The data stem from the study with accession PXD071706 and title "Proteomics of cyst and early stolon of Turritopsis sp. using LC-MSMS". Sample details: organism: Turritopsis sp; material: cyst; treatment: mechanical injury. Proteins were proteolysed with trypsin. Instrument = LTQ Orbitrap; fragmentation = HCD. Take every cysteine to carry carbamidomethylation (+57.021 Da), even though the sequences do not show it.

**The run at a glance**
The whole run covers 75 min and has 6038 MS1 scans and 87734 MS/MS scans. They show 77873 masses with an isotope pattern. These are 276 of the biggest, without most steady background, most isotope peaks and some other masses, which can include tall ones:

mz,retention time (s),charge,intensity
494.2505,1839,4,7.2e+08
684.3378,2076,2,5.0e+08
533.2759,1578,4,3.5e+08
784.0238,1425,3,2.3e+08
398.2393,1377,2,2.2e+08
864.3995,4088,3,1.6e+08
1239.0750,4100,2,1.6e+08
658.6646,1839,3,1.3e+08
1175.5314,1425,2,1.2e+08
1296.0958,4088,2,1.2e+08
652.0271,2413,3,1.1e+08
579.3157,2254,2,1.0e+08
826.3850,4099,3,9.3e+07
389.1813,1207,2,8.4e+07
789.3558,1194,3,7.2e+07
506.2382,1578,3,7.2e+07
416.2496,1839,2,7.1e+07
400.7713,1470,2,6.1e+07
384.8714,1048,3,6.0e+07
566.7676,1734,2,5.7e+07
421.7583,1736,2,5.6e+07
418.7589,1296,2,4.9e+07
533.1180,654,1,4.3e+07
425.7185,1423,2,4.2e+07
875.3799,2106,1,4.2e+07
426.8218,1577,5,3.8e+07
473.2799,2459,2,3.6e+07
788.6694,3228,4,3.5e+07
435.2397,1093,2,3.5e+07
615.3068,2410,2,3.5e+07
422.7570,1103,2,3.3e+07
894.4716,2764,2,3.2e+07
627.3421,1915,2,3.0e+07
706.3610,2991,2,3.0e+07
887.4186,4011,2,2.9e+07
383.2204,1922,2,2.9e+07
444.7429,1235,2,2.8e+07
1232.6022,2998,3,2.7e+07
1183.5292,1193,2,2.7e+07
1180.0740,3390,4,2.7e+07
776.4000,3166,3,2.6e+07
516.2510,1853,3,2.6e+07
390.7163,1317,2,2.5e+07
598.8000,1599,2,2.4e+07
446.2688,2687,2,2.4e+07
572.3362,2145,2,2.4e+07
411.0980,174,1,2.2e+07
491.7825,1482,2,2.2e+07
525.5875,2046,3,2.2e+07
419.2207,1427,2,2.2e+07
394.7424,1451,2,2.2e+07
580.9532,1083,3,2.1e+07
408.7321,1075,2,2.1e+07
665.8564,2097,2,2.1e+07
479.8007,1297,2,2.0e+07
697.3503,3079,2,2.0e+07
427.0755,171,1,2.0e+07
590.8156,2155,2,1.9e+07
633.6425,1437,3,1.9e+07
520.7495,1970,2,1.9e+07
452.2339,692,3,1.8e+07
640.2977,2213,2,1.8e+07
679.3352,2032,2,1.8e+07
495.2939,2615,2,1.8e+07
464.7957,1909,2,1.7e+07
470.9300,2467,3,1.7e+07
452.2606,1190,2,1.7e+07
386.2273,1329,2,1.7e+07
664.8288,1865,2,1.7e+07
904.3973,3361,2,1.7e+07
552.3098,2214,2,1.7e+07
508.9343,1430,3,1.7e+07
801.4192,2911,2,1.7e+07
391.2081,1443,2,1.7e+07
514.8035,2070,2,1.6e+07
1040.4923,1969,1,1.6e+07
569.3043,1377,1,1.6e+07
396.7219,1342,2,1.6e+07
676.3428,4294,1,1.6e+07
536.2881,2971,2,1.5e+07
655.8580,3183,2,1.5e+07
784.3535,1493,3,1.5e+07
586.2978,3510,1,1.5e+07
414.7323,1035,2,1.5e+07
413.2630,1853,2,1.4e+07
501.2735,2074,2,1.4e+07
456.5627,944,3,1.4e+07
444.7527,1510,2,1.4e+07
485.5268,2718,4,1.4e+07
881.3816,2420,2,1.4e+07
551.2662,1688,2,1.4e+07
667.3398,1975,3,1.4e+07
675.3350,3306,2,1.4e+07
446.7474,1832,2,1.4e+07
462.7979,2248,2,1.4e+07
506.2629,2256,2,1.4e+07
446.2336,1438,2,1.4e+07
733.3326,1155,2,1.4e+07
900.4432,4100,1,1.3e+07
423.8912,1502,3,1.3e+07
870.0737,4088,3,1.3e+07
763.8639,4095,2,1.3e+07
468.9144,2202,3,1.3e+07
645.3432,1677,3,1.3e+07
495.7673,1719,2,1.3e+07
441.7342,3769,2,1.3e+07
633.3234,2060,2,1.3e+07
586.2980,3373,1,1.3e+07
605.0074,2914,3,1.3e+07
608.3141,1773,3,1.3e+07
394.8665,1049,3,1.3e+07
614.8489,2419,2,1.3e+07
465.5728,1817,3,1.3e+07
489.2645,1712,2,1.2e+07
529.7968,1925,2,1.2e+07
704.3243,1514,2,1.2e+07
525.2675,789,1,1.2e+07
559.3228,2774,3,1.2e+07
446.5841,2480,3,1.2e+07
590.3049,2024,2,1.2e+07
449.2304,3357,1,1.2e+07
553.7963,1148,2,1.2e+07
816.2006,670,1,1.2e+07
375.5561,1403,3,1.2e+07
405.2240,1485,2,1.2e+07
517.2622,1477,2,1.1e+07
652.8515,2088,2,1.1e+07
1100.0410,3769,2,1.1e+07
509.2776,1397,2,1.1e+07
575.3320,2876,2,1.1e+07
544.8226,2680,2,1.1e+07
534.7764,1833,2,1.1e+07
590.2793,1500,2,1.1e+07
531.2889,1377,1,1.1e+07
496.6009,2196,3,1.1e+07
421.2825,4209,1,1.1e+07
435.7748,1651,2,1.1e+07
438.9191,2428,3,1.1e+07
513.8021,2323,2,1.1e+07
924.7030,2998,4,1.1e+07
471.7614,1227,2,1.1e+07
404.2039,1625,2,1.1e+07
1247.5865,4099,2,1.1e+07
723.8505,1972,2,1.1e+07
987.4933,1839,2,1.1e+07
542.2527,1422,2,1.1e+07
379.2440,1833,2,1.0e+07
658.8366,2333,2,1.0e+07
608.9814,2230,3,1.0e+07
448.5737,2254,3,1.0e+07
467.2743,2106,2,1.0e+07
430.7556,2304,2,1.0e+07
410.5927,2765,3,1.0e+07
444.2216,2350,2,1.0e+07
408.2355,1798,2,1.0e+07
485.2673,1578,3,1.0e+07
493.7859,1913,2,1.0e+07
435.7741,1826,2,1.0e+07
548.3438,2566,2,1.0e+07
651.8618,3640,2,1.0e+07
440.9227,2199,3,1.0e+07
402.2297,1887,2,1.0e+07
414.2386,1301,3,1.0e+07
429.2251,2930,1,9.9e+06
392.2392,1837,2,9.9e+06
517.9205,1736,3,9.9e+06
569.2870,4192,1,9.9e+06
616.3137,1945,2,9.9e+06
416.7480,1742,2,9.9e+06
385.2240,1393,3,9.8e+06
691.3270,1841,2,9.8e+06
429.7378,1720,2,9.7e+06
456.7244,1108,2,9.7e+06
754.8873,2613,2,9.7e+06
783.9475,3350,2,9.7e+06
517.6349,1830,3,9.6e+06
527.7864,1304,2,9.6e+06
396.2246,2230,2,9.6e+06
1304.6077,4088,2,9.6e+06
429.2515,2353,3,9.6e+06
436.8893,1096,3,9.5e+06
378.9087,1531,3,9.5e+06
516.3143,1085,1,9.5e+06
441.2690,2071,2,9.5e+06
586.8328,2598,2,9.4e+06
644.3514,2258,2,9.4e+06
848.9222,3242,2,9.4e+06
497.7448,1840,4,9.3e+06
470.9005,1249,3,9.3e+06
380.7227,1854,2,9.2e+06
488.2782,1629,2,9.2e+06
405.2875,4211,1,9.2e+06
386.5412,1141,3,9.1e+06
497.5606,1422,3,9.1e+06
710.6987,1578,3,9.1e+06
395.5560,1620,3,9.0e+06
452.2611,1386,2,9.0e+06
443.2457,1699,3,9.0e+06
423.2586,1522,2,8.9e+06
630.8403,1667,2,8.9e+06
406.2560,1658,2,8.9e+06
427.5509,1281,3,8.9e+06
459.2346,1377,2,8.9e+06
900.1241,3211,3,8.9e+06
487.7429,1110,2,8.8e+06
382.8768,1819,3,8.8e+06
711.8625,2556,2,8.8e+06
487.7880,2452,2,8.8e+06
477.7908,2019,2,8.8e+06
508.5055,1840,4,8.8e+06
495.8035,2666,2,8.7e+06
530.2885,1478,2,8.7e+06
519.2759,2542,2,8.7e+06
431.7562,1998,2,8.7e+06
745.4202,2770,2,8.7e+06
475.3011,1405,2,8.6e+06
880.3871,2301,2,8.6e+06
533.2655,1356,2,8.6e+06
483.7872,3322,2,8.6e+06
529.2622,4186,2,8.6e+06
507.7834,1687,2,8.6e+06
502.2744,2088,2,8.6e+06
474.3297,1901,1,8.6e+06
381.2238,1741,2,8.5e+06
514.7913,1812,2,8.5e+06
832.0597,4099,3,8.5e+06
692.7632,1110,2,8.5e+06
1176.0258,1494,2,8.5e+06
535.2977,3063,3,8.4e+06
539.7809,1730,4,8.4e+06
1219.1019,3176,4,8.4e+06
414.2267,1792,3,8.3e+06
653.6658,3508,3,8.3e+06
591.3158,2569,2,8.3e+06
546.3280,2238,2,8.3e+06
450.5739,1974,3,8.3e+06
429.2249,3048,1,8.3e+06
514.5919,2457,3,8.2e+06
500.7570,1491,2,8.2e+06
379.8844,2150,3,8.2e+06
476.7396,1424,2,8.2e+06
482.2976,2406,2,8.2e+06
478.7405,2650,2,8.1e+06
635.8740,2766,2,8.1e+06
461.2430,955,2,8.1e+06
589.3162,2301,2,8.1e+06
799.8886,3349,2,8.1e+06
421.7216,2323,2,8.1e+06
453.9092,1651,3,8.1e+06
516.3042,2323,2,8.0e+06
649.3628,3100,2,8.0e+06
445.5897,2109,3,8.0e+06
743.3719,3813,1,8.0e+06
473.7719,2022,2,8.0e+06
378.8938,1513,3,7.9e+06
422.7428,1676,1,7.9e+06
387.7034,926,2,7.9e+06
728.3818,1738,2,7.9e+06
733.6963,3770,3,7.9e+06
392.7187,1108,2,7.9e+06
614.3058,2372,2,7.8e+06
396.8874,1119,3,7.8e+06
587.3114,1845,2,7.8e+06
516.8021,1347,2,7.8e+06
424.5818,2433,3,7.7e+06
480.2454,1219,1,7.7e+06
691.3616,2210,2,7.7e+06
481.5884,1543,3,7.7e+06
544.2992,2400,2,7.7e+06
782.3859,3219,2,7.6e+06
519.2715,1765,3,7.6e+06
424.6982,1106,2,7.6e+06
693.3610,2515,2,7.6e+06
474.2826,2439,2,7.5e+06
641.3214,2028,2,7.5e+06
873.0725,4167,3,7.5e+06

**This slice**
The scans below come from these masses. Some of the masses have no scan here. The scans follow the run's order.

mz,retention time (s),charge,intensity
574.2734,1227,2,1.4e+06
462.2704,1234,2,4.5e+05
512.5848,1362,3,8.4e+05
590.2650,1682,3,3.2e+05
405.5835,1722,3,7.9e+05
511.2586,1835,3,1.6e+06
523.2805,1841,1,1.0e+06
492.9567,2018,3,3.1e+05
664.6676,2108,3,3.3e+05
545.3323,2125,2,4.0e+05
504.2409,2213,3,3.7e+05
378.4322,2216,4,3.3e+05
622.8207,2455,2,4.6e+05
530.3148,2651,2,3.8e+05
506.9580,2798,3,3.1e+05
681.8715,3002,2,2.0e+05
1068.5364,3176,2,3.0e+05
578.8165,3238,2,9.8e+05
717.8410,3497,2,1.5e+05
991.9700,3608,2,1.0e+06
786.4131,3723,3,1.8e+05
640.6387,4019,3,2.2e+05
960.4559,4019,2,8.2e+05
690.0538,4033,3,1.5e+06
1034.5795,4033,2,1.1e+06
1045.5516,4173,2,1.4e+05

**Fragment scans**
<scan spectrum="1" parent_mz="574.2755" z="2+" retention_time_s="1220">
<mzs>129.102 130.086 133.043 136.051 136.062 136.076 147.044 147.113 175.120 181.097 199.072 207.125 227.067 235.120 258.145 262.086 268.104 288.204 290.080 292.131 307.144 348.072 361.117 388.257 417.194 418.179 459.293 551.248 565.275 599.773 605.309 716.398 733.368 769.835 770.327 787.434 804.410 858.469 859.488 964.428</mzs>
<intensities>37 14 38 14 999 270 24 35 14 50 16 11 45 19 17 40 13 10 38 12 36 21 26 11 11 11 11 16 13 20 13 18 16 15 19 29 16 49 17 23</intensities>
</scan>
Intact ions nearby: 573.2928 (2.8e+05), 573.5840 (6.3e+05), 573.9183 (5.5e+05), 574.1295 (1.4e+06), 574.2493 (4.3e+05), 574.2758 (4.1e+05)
Best hit: CEAAEQALQK - 0.99
Ions assigned:
- y1, 147.11
- y3, 388.26
- y4, 459.29
- y6, 716.40
- y7, 787.43
- y8, 858.47
- b2, 290.08
- b3, 361.12
- y1-H2O, 129.10
- y1-NH3, 130.09
- y2-NH3, 258.15
- a1, 133.04
- a2, 262.09
- prec-H2O++, 565.28

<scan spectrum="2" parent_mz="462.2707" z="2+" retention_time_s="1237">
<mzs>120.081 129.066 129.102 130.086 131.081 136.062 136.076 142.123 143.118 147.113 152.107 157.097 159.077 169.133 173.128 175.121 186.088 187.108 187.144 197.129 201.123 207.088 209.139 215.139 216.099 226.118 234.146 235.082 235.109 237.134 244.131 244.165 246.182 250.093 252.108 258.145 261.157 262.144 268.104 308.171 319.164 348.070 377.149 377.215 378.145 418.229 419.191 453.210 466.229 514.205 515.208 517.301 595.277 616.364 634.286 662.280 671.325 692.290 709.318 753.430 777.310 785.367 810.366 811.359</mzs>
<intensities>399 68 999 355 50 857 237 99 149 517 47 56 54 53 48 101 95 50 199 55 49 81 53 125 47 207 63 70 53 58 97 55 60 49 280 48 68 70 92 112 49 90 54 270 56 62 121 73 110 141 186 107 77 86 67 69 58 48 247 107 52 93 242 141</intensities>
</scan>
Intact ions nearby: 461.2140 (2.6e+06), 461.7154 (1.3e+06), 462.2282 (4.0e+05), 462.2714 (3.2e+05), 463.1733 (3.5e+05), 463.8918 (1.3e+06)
Best hit: GIHVVVGDK - 0.99
Ions assigned:
- y1, 147.11
- y2, 262.14
- y3, 319.16
- y4, 418.23
- y5, 517.30
- y6, 616.36
- y7, 753.43
- y7++, 377.22
- b3, 308.17
- y1-H2O, 129.10
- y1-NH3, 130.09
- y2-H2O, 244.13
- a2, 143.12

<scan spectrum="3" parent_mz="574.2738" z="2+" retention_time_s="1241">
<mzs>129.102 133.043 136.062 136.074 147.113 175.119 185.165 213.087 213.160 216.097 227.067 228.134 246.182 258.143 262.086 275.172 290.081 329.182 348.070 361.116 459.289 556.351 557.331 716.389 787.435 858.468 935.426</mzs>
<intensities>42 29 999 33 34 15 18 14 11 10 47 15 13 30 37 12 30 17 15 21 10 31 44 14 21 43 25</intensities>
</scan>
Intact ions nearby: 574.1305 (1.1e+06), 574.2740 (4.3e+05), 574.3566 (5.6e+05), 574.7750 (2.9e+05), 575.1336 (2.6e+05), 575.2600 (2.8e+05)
Same precursor as scan 1 and at about the same time. Recurring here: scan 1's b2, b3, y1, y4, y6, y7 and y8.
Best hit: CEAAEQALQK - 0.99
Ions assigned:
- y1, 147.11
- y2, 275.17
- y4, 459.29
- y6, 716.39
- y7, 787.44
- y8, 858.47
- b2, 290.08
- b3, 361.12
- y1-H2O, 129.10
- y2-NH3, 258.14
- a1, 133.04
- a2, 262.09

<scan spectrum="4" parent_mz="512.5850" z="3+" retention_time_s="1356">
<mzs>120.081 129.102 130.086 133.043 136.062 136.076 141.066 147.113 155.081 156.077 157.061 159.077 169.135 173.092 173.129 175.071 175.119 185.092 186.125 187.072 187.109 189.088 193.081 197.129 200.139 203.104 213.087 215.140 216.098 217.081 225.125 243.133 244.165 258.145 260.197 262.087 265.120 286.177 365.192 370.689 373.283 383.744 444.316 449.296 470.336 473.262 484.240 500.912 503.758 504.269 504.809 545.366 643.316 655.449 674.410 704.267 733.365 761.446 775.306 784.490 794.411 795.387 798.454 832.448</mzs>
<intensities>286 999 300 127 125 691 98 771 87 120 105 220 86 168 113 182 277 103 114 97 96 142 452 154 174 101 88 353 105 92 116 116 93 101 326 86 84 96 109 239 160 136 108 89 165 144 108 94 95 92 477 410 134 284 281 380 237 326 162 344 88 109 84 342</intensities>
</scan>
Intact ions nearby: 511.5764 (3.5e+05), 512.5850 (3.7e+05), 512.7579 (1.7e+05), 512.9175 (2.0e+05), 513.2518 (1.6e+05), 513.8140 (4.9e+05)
Best hit: KECNGDASETAILK - 0.99
Ions assigned:
- y1, 147.11
- y2, 260.20
- y3, 373.28
- y4, 444.32
- y5, 545.37
- y6, 674.41
- y7, 761.45
- b2, 258.15
- b6, 704.27
- b7, 775.31
- y1-H2O, 129.10
- y1-NH3, 130.09
- internal-TAI, 286.18
- C(cam) immonium, 133.04

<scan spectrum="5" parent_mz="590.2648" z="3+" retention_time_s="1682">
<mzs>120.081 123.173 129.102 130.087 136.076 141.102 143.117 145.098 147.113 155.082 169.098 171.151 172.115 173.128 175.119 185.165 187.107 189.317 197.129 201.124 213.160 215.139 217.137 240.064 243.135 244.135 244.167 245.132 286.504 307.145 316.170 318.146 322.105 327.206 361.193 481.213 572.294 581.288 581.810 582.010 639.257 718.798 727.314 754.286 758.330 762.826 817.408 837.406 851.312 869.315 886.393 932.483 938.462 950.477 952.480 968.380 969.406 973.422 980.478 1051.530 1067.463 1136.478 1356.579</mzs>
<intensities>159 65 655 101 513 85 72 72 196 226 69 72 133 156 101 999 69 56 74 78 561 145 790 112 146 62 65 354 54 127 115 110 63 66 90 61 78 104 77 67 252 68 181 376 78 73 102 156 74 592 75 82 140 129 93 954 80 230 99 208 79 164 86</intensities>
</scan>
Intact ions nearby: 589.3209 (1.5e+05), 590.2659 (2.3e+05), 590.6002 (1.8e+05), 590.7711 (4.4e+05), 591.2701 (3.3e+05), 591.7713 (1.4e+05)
Best hit: MLAPGYYSQECNAHK - 0.99
Ions assigned:
- y1, 147.11
- y6, 758.33
- y7, 886.39
- y8, 973.42
- y9, 1136.48
- y11, 1356.58
- y12++, 727.31
- y13++, 762.83
- b2, 245.13
- b3, 316.17
- y1-H2O, 129.10
- y1-NH3, 130.09
- y12-NH3++, 718.80
- a2, 217.14
- internal-PGY, 318.15
- internal-PGYY, 481.21
- Y immonium, 136.08

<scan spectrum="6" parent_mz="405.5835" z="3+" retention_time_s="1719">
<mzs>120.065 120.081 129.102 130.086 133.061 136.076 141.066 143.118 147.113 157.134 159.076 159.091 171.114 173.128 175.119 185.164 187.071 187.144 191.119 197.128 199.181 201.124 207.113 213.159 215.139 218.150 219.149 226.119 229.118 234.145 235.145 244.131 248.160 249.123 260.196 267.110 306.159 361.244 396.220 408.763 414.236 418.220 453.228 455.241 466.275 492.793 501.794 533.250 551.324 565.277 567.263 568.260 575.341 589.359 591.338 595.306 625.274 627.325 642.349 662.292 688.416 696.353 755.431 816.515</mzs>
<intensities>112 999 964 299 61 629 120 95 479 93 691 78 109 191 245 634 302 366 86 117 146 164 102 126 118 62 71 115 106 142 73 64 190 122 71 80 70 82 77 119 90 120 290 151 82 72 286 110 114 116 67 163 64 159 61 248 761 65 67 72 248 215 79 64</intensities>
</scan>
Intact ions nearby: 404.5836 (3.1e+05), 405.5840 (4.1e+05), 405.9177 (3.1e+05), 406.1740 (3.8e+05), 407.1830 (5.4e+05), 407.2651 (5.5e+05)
Best hit: LVADKVEVITK - 0.99
Ions assigned:
- y1, 147.11
- y2, 248.16
- y3, 361.24
- y5, 589.36
- y6, 688.42
- y7, 816.52
- y7++, 408.76
- y8++, 466.28
- y9++, 501.79
- y10++, 551.32
- b2, 213.16
- b7, 755.43
- y1-H2O, 129.10
- y1-NH3, 130.09
- y9-H2O++, 492.79
- a2, 185.16
- internal-VADK, 414.24

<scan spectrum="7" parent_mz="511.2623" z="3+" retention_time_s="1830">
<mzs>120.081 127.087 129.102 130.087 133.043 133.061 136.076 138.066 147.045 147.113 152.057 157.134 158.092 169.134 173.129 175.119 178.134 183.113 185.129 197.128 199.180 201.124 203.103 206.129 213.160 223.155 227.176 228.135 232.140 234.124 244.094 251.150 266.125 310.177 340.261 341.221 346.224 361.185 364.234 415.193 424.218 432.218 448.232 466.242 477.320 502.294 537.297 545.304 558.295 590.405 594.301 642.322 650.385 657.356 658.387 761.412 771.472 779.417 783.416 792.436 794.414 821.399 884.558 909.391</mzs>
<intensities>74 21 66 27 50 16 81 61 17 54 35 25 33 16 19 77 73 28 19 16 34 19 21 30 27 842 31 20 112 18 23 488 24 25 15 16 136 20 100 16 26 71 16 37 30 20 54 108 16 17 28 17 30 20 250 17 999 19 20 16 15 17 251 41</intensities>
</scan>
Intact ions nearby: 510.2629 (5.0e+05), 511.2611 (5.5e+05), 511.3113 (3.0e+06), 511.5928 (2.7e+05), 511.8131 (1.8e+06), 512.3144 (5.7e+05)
Best hit: HQSLAGCQIINYK - 0.90
Ions assigned:
- y1, 147.11
- y2, 310.18
- y3, 424.22
- y4, 537.30
- y5, 650.39
- b2, 266.13
- b4, 466.24
- b6, 594.30
- y1-H2O, 129.10
- y1-NH3, 130.09
- y6-NH3, 761.41
- b4-H2O, 448.23
- C(cam) immonium, 133.04
- Y immonium, 136.08

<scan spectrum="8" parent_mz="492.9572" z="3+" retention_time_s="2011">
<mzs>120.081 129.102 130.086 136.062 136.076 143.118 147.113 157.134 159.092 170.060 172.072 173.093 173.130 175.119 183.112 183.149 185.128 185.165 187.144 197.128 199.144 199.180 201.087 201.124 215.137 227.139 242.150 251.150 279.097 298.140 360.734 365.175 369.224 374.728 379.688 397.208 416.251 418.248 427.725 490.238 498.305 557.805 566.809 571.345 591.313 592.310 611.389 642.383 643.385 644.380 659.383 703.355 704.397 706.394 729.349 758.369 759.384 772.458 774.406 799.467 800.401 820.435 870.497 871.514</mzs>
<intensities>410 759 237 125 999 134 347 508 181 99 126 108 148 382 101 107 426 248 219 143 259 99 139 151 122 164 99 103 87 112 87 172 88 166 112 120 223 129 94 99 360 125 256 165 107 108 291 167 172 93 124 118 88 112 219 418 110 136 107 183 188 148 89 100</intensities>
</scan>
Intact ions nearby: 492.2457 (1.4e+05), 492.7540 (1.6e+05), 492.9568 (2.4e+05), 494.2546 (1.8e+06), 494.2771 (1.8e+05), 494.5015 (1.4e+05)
Best hit: RLIDLHSPAEVVK - 0.98
Ions assigned:
- y1, 147.11
- y3++, 173.13
- y6, 642.38
- b4, 498.31
- b5, 611.39
- b6++, 374.73
- b7++, 418.25
- b10++, 566.81
- y1-H2O, 129.10
- y1-NH3, 130.09
- b10-H2O++, 557.81

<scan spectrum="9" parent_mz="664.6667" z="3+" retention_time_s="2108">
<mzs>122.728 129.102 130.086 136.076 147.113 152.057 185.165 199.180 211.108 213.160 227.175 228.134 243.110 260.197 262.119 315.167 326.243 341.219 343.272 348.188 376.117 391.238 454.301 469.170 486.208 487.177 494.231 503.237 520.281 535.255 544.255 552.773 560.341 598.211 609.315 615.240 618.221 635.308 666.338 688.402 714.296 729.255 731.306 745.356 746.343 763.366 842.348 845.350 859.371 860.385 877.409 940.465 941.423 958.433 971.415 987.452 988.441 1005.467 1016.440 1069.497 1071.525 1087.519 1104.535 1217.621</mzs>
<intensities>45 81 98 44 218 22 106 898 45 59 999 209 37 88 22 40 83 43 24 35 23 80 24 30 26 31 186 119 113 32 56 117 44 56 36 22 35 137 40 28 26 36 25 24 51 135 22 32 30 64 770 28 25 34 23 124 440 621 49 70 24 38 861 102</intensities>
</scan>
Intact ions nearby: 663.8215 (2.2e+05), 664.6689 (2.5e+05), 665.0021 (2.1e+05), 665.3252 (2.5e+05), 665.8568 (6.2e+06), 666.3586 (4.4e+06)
Best hit: VQVHYYEDGNVQLVSNK - 0.85
Ions assigned:
- y1, 147.11
- y3, 348.19
- y5, 560.34
- y6, 688.40
- b2, 228.13
- y1-H2O, 129.10
- y1-NH3, 130.09
- b2-NH3, 211.11
- b5-H2O, 609.32
- b8-H2O, 1016.44
- Y immonium, 136.08

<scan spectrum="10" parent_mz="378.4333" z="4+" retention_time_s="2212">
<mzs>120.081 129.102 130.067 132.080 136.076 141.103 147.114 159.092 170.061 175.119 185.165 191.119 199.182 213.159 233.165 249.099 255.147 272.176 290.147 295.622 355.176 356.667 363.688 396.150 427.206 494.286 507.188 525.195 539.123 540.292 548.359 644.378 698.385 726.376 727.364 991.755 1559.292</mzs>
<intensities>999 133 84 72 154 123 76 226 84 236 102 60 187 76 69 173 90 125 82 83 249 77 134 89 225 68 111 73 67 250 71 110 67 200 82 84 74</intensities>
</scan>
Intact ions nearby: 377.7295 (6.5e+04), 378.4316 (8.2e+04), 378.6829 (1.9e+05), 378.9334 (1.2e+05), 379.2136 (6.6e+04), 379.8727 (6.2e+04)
Best hit: EHEEFIWLHDR - 0.99
Ions assigned:
- y1, 175.12
- y2, 290.15
- y3, 427.21
- y4, 540.29
- y5, 726.38
- y5++, 363.69
- b3, 396.15
- b4, 525.20
- y5-NH3++, 355.18
- b2-H2O, 249.10
- b4-H2O, 507.19
- F immonium, 120.08
- W immonium, 159.09

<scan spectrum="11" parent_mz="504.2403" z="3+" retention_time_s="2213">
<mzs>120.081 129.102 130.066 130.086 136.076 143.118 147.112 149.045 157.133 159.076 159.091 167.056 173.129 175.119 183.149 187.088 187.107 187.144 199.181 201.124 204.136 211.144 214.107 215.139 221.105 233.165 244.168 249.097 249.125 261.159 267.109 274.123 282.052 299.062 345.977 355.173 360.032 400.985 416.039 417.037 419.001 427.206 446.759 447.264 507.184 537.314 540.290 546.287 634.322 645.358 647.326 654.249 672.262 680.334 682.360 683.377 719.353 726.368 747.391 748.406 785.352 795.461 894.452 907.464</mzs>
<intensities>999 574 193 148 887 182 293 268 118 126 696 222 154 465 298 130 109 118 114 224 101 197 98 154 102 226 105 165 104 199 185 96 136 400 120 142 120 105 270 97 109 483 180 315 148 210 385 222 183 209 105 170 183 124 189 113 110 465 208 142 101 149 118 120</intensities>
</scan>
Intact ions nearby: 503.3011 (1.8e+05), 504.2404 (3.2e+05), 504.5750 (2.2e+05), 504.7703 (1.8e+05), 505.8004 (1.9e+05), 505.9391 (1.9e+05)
Same neutral mass as scan 10, at another charge and at about the same time. The peaks in common include scan 10's y1, y3, y4 and y5.
Best hit: EHEEFIWLHDR - 0.99
Ions assigned:
- y1, 175.12
- y3, 427.21
- y3++, 214.11
- y4, 540.29
- y5, 726.37
- b2, 267.11
- b5, 672.26
- b6, 785.35
- y5-NH3++, 355.17
- b2-H2O, 249.10
- b4-H2O, 507.18
- b5-H2O, 654.25
- F immonium, 120.08
- W immonium, 159.09

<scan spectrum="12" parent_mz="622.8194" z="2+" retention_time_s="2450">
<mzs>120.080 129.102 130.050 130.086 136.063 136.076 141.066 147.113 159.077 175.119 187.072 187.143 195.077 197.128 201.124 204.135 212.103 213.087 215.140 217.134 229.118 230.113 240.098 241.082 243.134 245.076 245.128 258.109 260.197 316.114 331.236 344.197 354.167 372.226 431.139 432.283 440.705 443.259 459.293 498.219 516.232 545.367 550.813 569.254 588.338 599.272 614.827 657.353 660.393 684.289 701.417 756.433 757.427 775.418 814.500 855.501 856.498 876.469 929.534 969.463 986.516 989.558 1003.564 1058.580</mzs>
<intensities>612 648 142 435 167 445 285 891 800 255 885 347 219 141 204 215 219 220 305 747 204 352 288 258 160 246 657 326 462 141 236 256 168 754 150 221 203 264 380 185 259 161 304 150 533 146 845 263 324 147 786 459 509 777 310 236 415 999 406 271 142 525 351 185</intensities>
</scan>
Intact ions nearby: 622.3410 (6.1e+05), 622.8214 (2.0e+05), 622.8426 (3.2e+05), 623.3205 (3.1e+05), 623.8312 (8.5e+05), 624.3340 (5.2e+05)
Best hit: GEEN(+0.98)LLEAQIK - 0.99
Ions assigned:
- y1, 147.11
- y2, 260.20
- y4, 459.29
- y5, 588.34
- y6, 701.42
- y7, 814.50
- y8, 929.53
- y9, 1058.58
- b2, 187.07
- b3, 316.11
- b4, 431.14
- y1-H2O, 129.10
- y1-NH3, 130.09
- a2, 159.08

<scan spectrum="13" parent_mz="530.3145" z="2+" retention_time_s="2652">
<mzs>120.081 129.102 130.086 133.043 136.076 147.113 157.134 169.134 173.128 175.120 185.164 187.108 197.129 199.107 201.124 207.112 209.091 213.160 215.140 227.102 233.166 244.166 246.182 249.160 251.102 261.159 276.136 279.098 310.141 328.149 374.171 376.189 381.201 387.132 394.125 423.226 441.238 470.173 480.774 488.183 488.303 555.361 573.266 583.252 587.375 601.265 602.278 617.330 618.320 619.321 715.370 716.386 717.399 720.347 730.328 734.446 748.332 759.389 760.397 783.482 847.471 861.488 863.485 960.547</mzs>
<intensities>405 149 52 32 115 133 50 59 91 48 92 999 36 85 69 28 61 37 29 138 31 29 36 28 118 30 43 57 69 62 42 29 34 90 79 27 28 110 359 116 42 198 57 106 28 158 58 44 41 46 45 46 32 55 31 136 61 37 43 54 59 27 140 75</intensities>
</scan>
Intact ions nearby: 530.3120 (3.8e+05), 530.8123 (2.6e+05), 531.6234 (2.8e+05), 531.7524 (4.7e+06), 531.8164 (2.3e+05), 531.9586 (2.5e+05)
Best hit: VPEFVEIVK - 0.90
Ions assigned:
- y1, 147.11
- y2, 246.18
- y4, 488.30
- y5, 587.38
- y6, 734.45
- y7, 863.49
- y8, 960.55
- y8++, 480.77
- b2, 197.13
- y1-H2O, 129.10
- y1-NH3, 130.09
- a2, 169.13
- internal-PEF, 374.17
- internal-EFV, 376.19
- internal-PEFVEI, 715.37
- F immonium, 120.08

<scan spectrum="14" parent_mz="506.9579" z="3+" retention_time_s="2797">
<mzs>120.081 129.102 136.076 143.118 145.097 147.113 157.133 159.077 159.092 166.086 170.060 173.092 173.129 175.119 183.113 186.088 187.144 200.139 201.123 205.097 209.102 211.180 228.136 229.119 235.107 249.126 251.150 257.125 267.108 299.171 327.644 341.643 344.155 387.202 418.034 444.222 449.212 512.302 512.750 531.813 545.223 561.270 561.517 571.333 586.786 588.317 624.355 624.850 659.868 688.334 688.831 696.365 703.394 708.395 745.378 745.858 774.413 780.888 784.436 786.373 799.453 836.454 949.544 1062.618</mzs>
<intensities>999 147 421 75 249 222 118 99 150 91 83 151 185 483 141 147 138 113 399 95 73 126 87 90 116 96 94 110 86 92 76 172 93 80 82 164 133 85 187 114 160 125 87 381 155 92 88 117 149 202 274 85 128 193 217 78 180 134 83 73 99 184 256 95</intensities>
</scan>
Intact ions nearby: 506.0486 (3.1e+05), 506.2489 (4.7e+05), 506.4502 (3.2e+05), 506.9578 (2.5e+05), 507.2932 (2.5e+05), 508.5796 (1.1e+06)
Best hit: LSAAQVLQHPWLR - 0.99
Ions assigned:
- y1, 175.12
- y4, 571.33
- y5, 708.40
- y6, 836.45
- y7, 949.54
- y10++, 624.36
- y11++, 659.87
- y12++, 703.39
- b2, 201.12
- b2-H2O, 183.11
- a2, 173.13
- internal-AQV, 299.17
- W immonium, 159.09

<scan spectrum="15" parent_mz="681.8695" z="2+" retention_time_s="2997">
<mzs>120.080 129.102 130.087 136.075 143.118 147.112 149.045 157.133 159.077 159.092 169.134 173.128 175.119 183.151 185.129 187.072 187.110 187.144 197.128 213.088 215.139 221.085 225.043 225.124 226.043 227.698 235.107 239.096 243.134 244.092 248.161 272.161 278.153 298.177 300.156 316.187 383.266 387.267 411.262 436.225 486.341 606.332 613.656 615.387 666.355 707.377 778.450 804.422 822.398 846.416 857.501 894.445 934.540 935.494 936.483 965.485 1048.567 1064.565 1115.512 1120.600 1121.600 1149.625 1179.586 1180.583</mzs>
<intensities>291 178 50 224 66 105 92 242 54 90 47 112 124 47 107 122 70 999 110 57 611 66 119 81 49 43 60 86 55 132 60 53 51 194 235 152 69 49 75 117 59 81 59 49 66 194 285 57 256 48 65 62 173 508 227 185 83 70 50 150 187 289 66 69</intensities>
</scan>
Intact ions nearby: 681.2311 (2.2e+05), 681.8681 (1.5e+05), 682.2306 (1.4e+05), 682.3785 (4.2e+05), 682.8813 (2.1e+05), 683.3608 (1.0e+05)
Best hit: ELGEGVYEVVLR - 0.99
Ions assigned:
- y1, 175.12
- y3, 387.27
- y4, 486.34
- y5, 615.39
- y6, 778.45
- y8, 934.54
- y10, 1120.60
- b2, 243.13
- b3, 300.16
- b2-H2O, 225.12
- a2, 215.14
- a3, 272.16
- internal-GEG, 244.09
- Y immonium, 136.08
- y10 isotope, 1121.60

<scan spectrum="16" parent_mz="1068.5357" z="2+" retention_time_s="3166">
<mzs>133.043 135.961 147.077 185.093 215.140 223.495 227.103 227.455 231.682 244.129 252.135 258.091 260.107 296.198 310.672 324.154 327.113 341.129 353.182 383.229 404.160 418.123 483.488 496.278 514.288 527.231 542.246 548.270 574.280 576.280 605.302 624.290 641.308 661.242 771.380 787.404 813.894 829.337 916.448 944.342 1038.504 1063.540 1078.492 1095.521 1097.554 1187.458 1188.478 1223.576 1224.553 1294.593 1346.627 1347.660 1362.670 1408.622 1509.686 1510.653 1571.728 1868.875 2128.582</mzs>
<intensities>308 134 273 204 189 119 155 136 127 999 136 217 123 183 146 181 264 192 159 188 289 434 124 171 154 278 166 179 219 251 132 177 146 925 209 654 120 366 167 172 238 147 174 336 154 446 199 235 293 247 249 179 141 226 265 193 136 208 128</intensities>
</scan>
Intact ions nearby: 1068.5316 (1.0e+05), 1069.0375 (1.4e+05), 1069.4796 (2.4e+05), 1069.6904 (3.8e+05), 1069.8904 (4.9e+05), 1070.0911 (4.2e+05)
Best hit: LTVAEITNACFEPANQMVK - 0.50; or ITVAEITNACFEPANQMVK - 0.50
Ions assigned under the best match:
- y7, 787.40
- y8, 916.45
- y9, 1063.54
- y10, 1223.58
- y11, 1294.59
- y12, 1408.62
- y13, 1509.69
- b2, 215.14
- b5, 514.29
- b3-H2O, 296.20
- b5-H2O, 496.28
- C(cam) immonium, 133.04

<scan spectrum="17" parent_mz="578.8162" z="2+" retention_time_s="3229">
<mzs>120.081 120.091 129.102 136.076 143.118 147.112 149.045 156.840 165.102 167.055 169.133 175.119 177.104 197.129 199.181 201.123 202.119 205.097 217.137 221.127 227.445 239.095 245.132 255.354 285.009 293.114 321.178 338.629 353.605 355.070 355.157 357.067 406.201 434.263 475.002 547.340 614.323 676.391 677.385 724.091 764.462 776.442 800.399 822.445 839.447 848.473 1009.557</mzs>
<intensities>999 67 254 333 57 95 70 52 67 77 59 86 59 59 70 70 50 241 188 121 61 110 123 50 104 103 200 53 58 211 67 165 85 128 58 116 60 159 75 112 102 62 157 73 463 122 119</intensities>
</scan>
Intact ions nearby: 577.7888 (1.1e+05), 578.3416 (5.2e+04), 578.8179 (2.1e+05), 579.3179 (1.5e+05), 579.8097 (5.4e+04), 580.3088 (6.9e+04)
Best hit: FGLYEVITSK - 0.99
Ions assigned:
- y1, 147.11
- y5, 547.34
- y6, 676.39
- y7, 839.45
- y9, 1009.56
- b2, 205.10
- b7, 822.45
- y1-H2O, 129.10
- a2, 177.10
- internal-YE, 293.11
- internal-LYE, 406.20
- F immonium, 120.08
- Y immonium, 136.08

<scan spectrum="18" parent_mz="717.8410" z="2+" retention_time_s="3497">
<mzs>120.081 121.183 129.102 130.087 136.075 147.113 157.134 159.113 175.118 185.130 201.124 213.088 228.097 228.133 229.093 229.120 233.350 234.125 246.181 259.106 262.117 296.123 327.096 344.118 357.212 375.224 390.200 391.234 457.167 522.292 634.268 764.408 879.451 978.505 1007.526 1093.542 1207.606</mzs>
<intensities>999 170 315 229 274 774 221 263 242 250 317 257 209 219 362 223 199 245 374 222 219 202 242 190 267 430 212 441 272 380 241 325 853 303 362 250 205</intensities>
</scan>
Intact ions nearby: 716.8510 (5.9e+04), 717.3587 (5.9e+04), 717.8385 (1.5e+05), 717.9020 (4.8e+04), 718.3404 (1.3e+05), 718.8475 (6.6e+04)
Best hit: (+42.01)-ANNDVDELFEVK - 0.99
Ions assigned:
- y1, 147.11
- y2, 246.18
- y3, 375.22
- y4, 522.29
- y7, 879.45
- y8, 978.51
- y9, 1093.54
- b2, 228.10
- b4, 457.17
- y1-H2O, 129.10
- y1-NH3, 130.09
- y3-H2O, 357.21
- internal-EV-CO, 201.12
- internal-NN, 229.09
- internal-EV, 229.12
- internal-NND, 344.12
- internal-ELF, 390.20
- F immonium, 120.08

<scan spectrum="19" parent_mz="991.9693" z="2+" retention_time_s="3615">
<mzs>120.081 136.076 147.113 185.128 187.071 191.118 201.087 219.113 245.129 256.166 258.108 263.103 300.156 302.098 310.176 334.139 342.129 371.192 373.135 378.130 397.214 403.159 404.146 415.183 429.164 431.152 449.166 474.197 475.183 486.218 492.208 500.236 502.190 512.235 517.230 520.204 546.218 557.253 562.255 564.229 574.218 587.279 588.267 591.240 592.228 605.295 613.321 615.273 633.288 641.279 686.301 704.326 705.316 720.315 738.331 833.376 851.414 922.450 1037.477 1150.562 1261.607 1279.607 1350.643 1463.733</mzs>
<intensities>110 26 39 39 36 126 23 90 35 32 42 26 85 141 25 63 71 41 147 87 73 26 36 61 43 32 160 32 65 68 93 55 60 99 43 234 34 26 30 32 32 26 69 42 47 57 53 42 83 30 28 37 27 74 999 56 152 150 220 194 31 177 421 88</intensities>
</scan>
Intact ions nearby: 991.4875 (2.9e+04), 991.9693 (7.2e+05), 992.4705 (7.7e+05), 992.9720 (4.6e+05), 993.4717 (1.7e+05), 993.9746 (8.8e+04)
Best hit: AFDDAIVE(-18.01)LDSLAEDSYK - 0.50; or AFDDAIVELDS(-18.01)LAEDSYK - 0.20; or AFDDAIVELD(-18.01)SLAEDSYK - 0.10
Ions assigned under the best match:
- y1, 147.11
- y2, 310.18
- y4, 512.24
- y5, 641.28
- y12, 1350.64
- y13, 1463.73
- b2, 219.11
- b3, 334.14
- b4, 449.17
- b5, 520.20
- b6, 633.29
- b4-H2O, 431.15
- b5-H2O, 502.19
- b6-H2O, 615.27
- a2, 191.12
- a5, 492.21
- a6, 605.30
- internal-DAI, 300.16
- internal-DDA, 302.10
- internal-FDD, 378.13
- internal-DDAI, 415.18
- F immonium, 120.08
- Y immonium, 136.08

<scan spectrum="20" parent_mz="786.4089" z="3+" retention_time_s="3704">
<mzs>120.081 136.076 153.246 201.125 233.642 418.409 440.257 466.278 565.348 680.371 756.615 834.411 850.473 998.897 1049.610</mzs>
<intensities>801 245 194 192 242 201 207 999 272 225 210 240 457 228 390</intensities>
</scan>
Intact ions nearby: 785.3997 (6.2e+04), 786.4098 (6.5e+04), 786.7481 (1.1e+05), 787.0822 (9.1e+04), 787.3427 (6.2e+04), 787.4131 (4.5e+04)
Best hit: VSTLGQTECISGFIAIDVPPPR - 0.60
Ions assigned:
- y4, 466.28
- y4++, 233.64
- y5, 565.35
- y6, 680.37
- b5-H2O, 440.26
- internal-IS, 201.13
- F immonium, 120.08

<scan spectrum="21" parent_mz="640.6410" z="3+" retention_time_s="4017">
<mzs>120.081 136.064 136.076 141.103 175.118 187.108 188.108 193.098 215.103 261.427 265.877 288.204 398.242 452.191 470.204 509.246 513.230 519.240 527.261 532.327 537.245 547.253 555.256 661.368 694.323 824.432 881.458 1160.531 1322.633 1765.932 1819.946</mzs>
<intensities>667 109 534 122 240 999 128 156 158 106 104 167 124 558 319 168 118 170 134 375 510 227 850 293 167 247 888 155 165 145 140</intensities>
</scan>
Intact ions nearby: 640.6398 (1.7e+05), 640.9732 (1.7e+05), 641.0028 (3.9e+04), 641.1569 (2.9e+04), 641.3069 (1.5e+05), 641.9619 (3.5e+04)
Best hit: DVPASGAYFMGYEMLLR - 0.99
Ions assigned:
- y1, 175.12
- y2, 288.20
- y4, 532.33
- y5, 661.37
- y6, 824.43
- y7, 881.46
- y10, 1322.63
- b2, 215.10
- a2, 187.11
- internal-PASGAY, 547.25
- F immonium, 120.08
- Y immonium, 136.08

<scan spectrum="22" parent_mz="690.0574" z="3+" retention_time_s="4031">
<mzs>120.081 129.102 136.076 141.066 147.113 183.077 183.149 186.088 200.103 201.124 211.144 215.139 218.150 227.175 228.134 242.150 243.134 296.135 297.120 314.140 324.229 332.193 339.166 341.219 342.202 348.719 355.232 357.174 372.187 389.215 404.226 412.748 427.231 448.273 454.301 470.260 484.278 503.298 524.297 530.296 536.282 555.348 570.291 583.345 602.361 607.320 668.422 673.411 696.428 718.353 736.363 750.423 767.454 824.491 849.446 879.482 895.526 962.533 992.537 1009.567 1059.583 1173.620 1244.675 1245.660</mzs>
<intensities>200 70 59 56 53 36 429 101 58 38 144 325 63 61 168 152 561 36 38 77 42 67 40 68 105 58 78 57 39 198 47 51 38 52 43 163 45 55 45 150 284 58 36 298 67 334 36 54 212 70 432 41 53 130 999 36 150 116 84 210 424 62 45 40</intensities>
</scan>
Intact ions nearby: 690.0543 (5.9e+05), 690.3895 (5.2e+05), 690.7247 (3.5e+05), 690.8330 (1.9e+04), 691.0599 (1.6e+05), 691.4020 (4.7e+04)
Best hit: LEVQLLQANPILEAFGNAK - 0.99
Ions assigned:
- y1, 147.11
- y2, 218.15
- y3, 332.19
- y4, 389.22
- y5, 536.28
- y6, 607.32
- y7, 736.36
- y8, 849.45
- y9, 962.53
- y10, 1059.58
- y10++, 530.30
- y11, 1173.62
- b2, 243.13
- b3, 342.20
- b4, 470.26
- b5, 583.35
- b6, 696.43
- b7, 824.49
- b8, 895.53
- b9, 1009.57
- y1-H2O, 129.10
- y2-NH3, 201.12
- y4-NH3, 372.19
- y7-H2O, 718.35
- b9-NH3, 992.54
- a2, 215.14
- a5, 555.35
- internal-PI-CO, 183.15
- internal-AN, 186.09
- internal-QA, 200.10
- internal-PI, 211.14
- internal-LL, 227.18
- internal-VQ, 228.13
- internal-QL, 242.15
- internal-PIL, 324.23
- internal-EVQ-H2O, 339.17
- internal-VQL, 341.22
- internal-QLL, 355.23
- internal-EVQ, 357.17
- internal-LQAN, 427.23
- internal-VQLL, 454.30
- F immonium, 120.08

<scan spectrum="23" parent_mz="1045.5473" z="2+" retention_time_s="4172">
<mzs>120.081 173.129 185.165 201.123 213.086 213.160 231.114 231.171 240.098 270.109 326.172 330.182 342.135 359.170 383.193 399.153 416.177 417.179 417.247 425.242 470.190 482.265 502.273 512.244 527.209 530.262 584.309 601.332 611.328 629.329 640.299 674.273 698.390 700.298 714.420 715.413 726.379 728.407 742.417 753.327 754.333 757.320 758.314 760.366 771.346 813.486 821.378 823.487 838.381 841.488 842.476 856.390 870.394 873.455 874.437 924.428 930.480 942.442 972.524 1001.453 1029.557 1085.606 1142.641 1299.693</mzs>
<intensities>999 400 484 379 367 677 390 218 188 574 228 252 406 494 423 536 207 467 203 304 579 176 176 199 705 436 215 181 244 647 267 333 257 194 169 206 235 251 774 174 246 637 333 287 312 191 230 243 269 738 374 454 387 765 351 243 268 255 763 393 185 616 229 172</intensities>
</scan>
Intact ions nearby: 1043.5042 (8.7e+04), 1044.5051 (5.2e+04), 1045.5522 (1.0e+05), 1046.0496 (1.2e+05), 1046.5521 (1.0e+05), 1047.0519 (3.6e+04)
Best hit: VIFGPDLVMLGPDEQFTVL - 0.99
Ions assigned:
- y2, 231.17
- b2, 213.16
- b4, 417.25
- b6, 629.33
- b7, 742.42
- b8, 841.49
- b9, 972.52
- b10, 1085.61
- b11, 1142.64
- b6-H2O, 611.33
- b8-H2O, 823.49
- a2, 185.17
- a6, 601.33
- a7, 714.42
- a8, 813.49
- internal-GPD, 270.11
- internal-PDL, 326.17
- internal-GPDL, 383.19
- internal-GPDE, 399.15
- internal-FGPD, 417.18
- internal-PDLV, 425.24
- internal-PDEQ, 470.19
- F immonium, 120.08

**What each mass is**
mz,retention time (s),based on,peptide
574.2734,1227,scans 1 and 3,CEAAEQALQK
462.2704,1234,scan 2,GIHVVVGDK
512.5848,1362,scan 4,KECNGDASETAILK
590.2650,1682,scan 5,MLAPGYYSQECNAHK
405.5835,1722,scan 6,LVADKVEVITK
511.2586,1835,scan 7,HQSLAGCQIINYK
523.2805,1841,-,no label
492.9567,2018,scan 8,RLIDLHSPAEVVK
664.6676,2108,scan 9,VQVHYYEDGNVQLVSNK
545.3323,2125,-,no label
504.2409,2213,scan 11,EHEEFIWLHDR
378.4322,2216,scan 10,EHEEFIWLHDR
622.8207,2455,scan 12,GEEN(+0.98)LLEAQIK
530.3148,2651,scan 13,VPEFVEIVK
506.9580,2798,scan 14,LSAAQVLQHPWLR
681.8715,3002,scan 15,ELGEGVYEVVLR
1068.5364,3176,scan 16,LTVAEITNACFEPANQMVK (I or L uncertain)
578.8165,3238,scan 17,FGLYEVITSK
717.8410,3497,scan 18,(+42.01)-ANNDVDELFEVK
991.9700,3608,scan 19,AFDDAIVE(-18.01)LDSLAEDSYK (site uncertain)
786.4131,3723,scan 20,VSTLGQTECISGFIAIDVPPPR (uncertain)
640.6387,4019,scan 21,DVPASGAYFMGYEMLLR
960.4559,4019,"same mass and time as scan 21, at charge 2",DVPASGAYFMGYEMLLR
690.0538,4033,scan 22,LEVQLLQANPILEAFGNAK
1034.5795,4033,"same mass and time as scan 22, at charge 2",LEVQLLQANPILEAFGNAK
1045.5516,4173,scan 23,VIFGPDLVMLGPDEQFTVL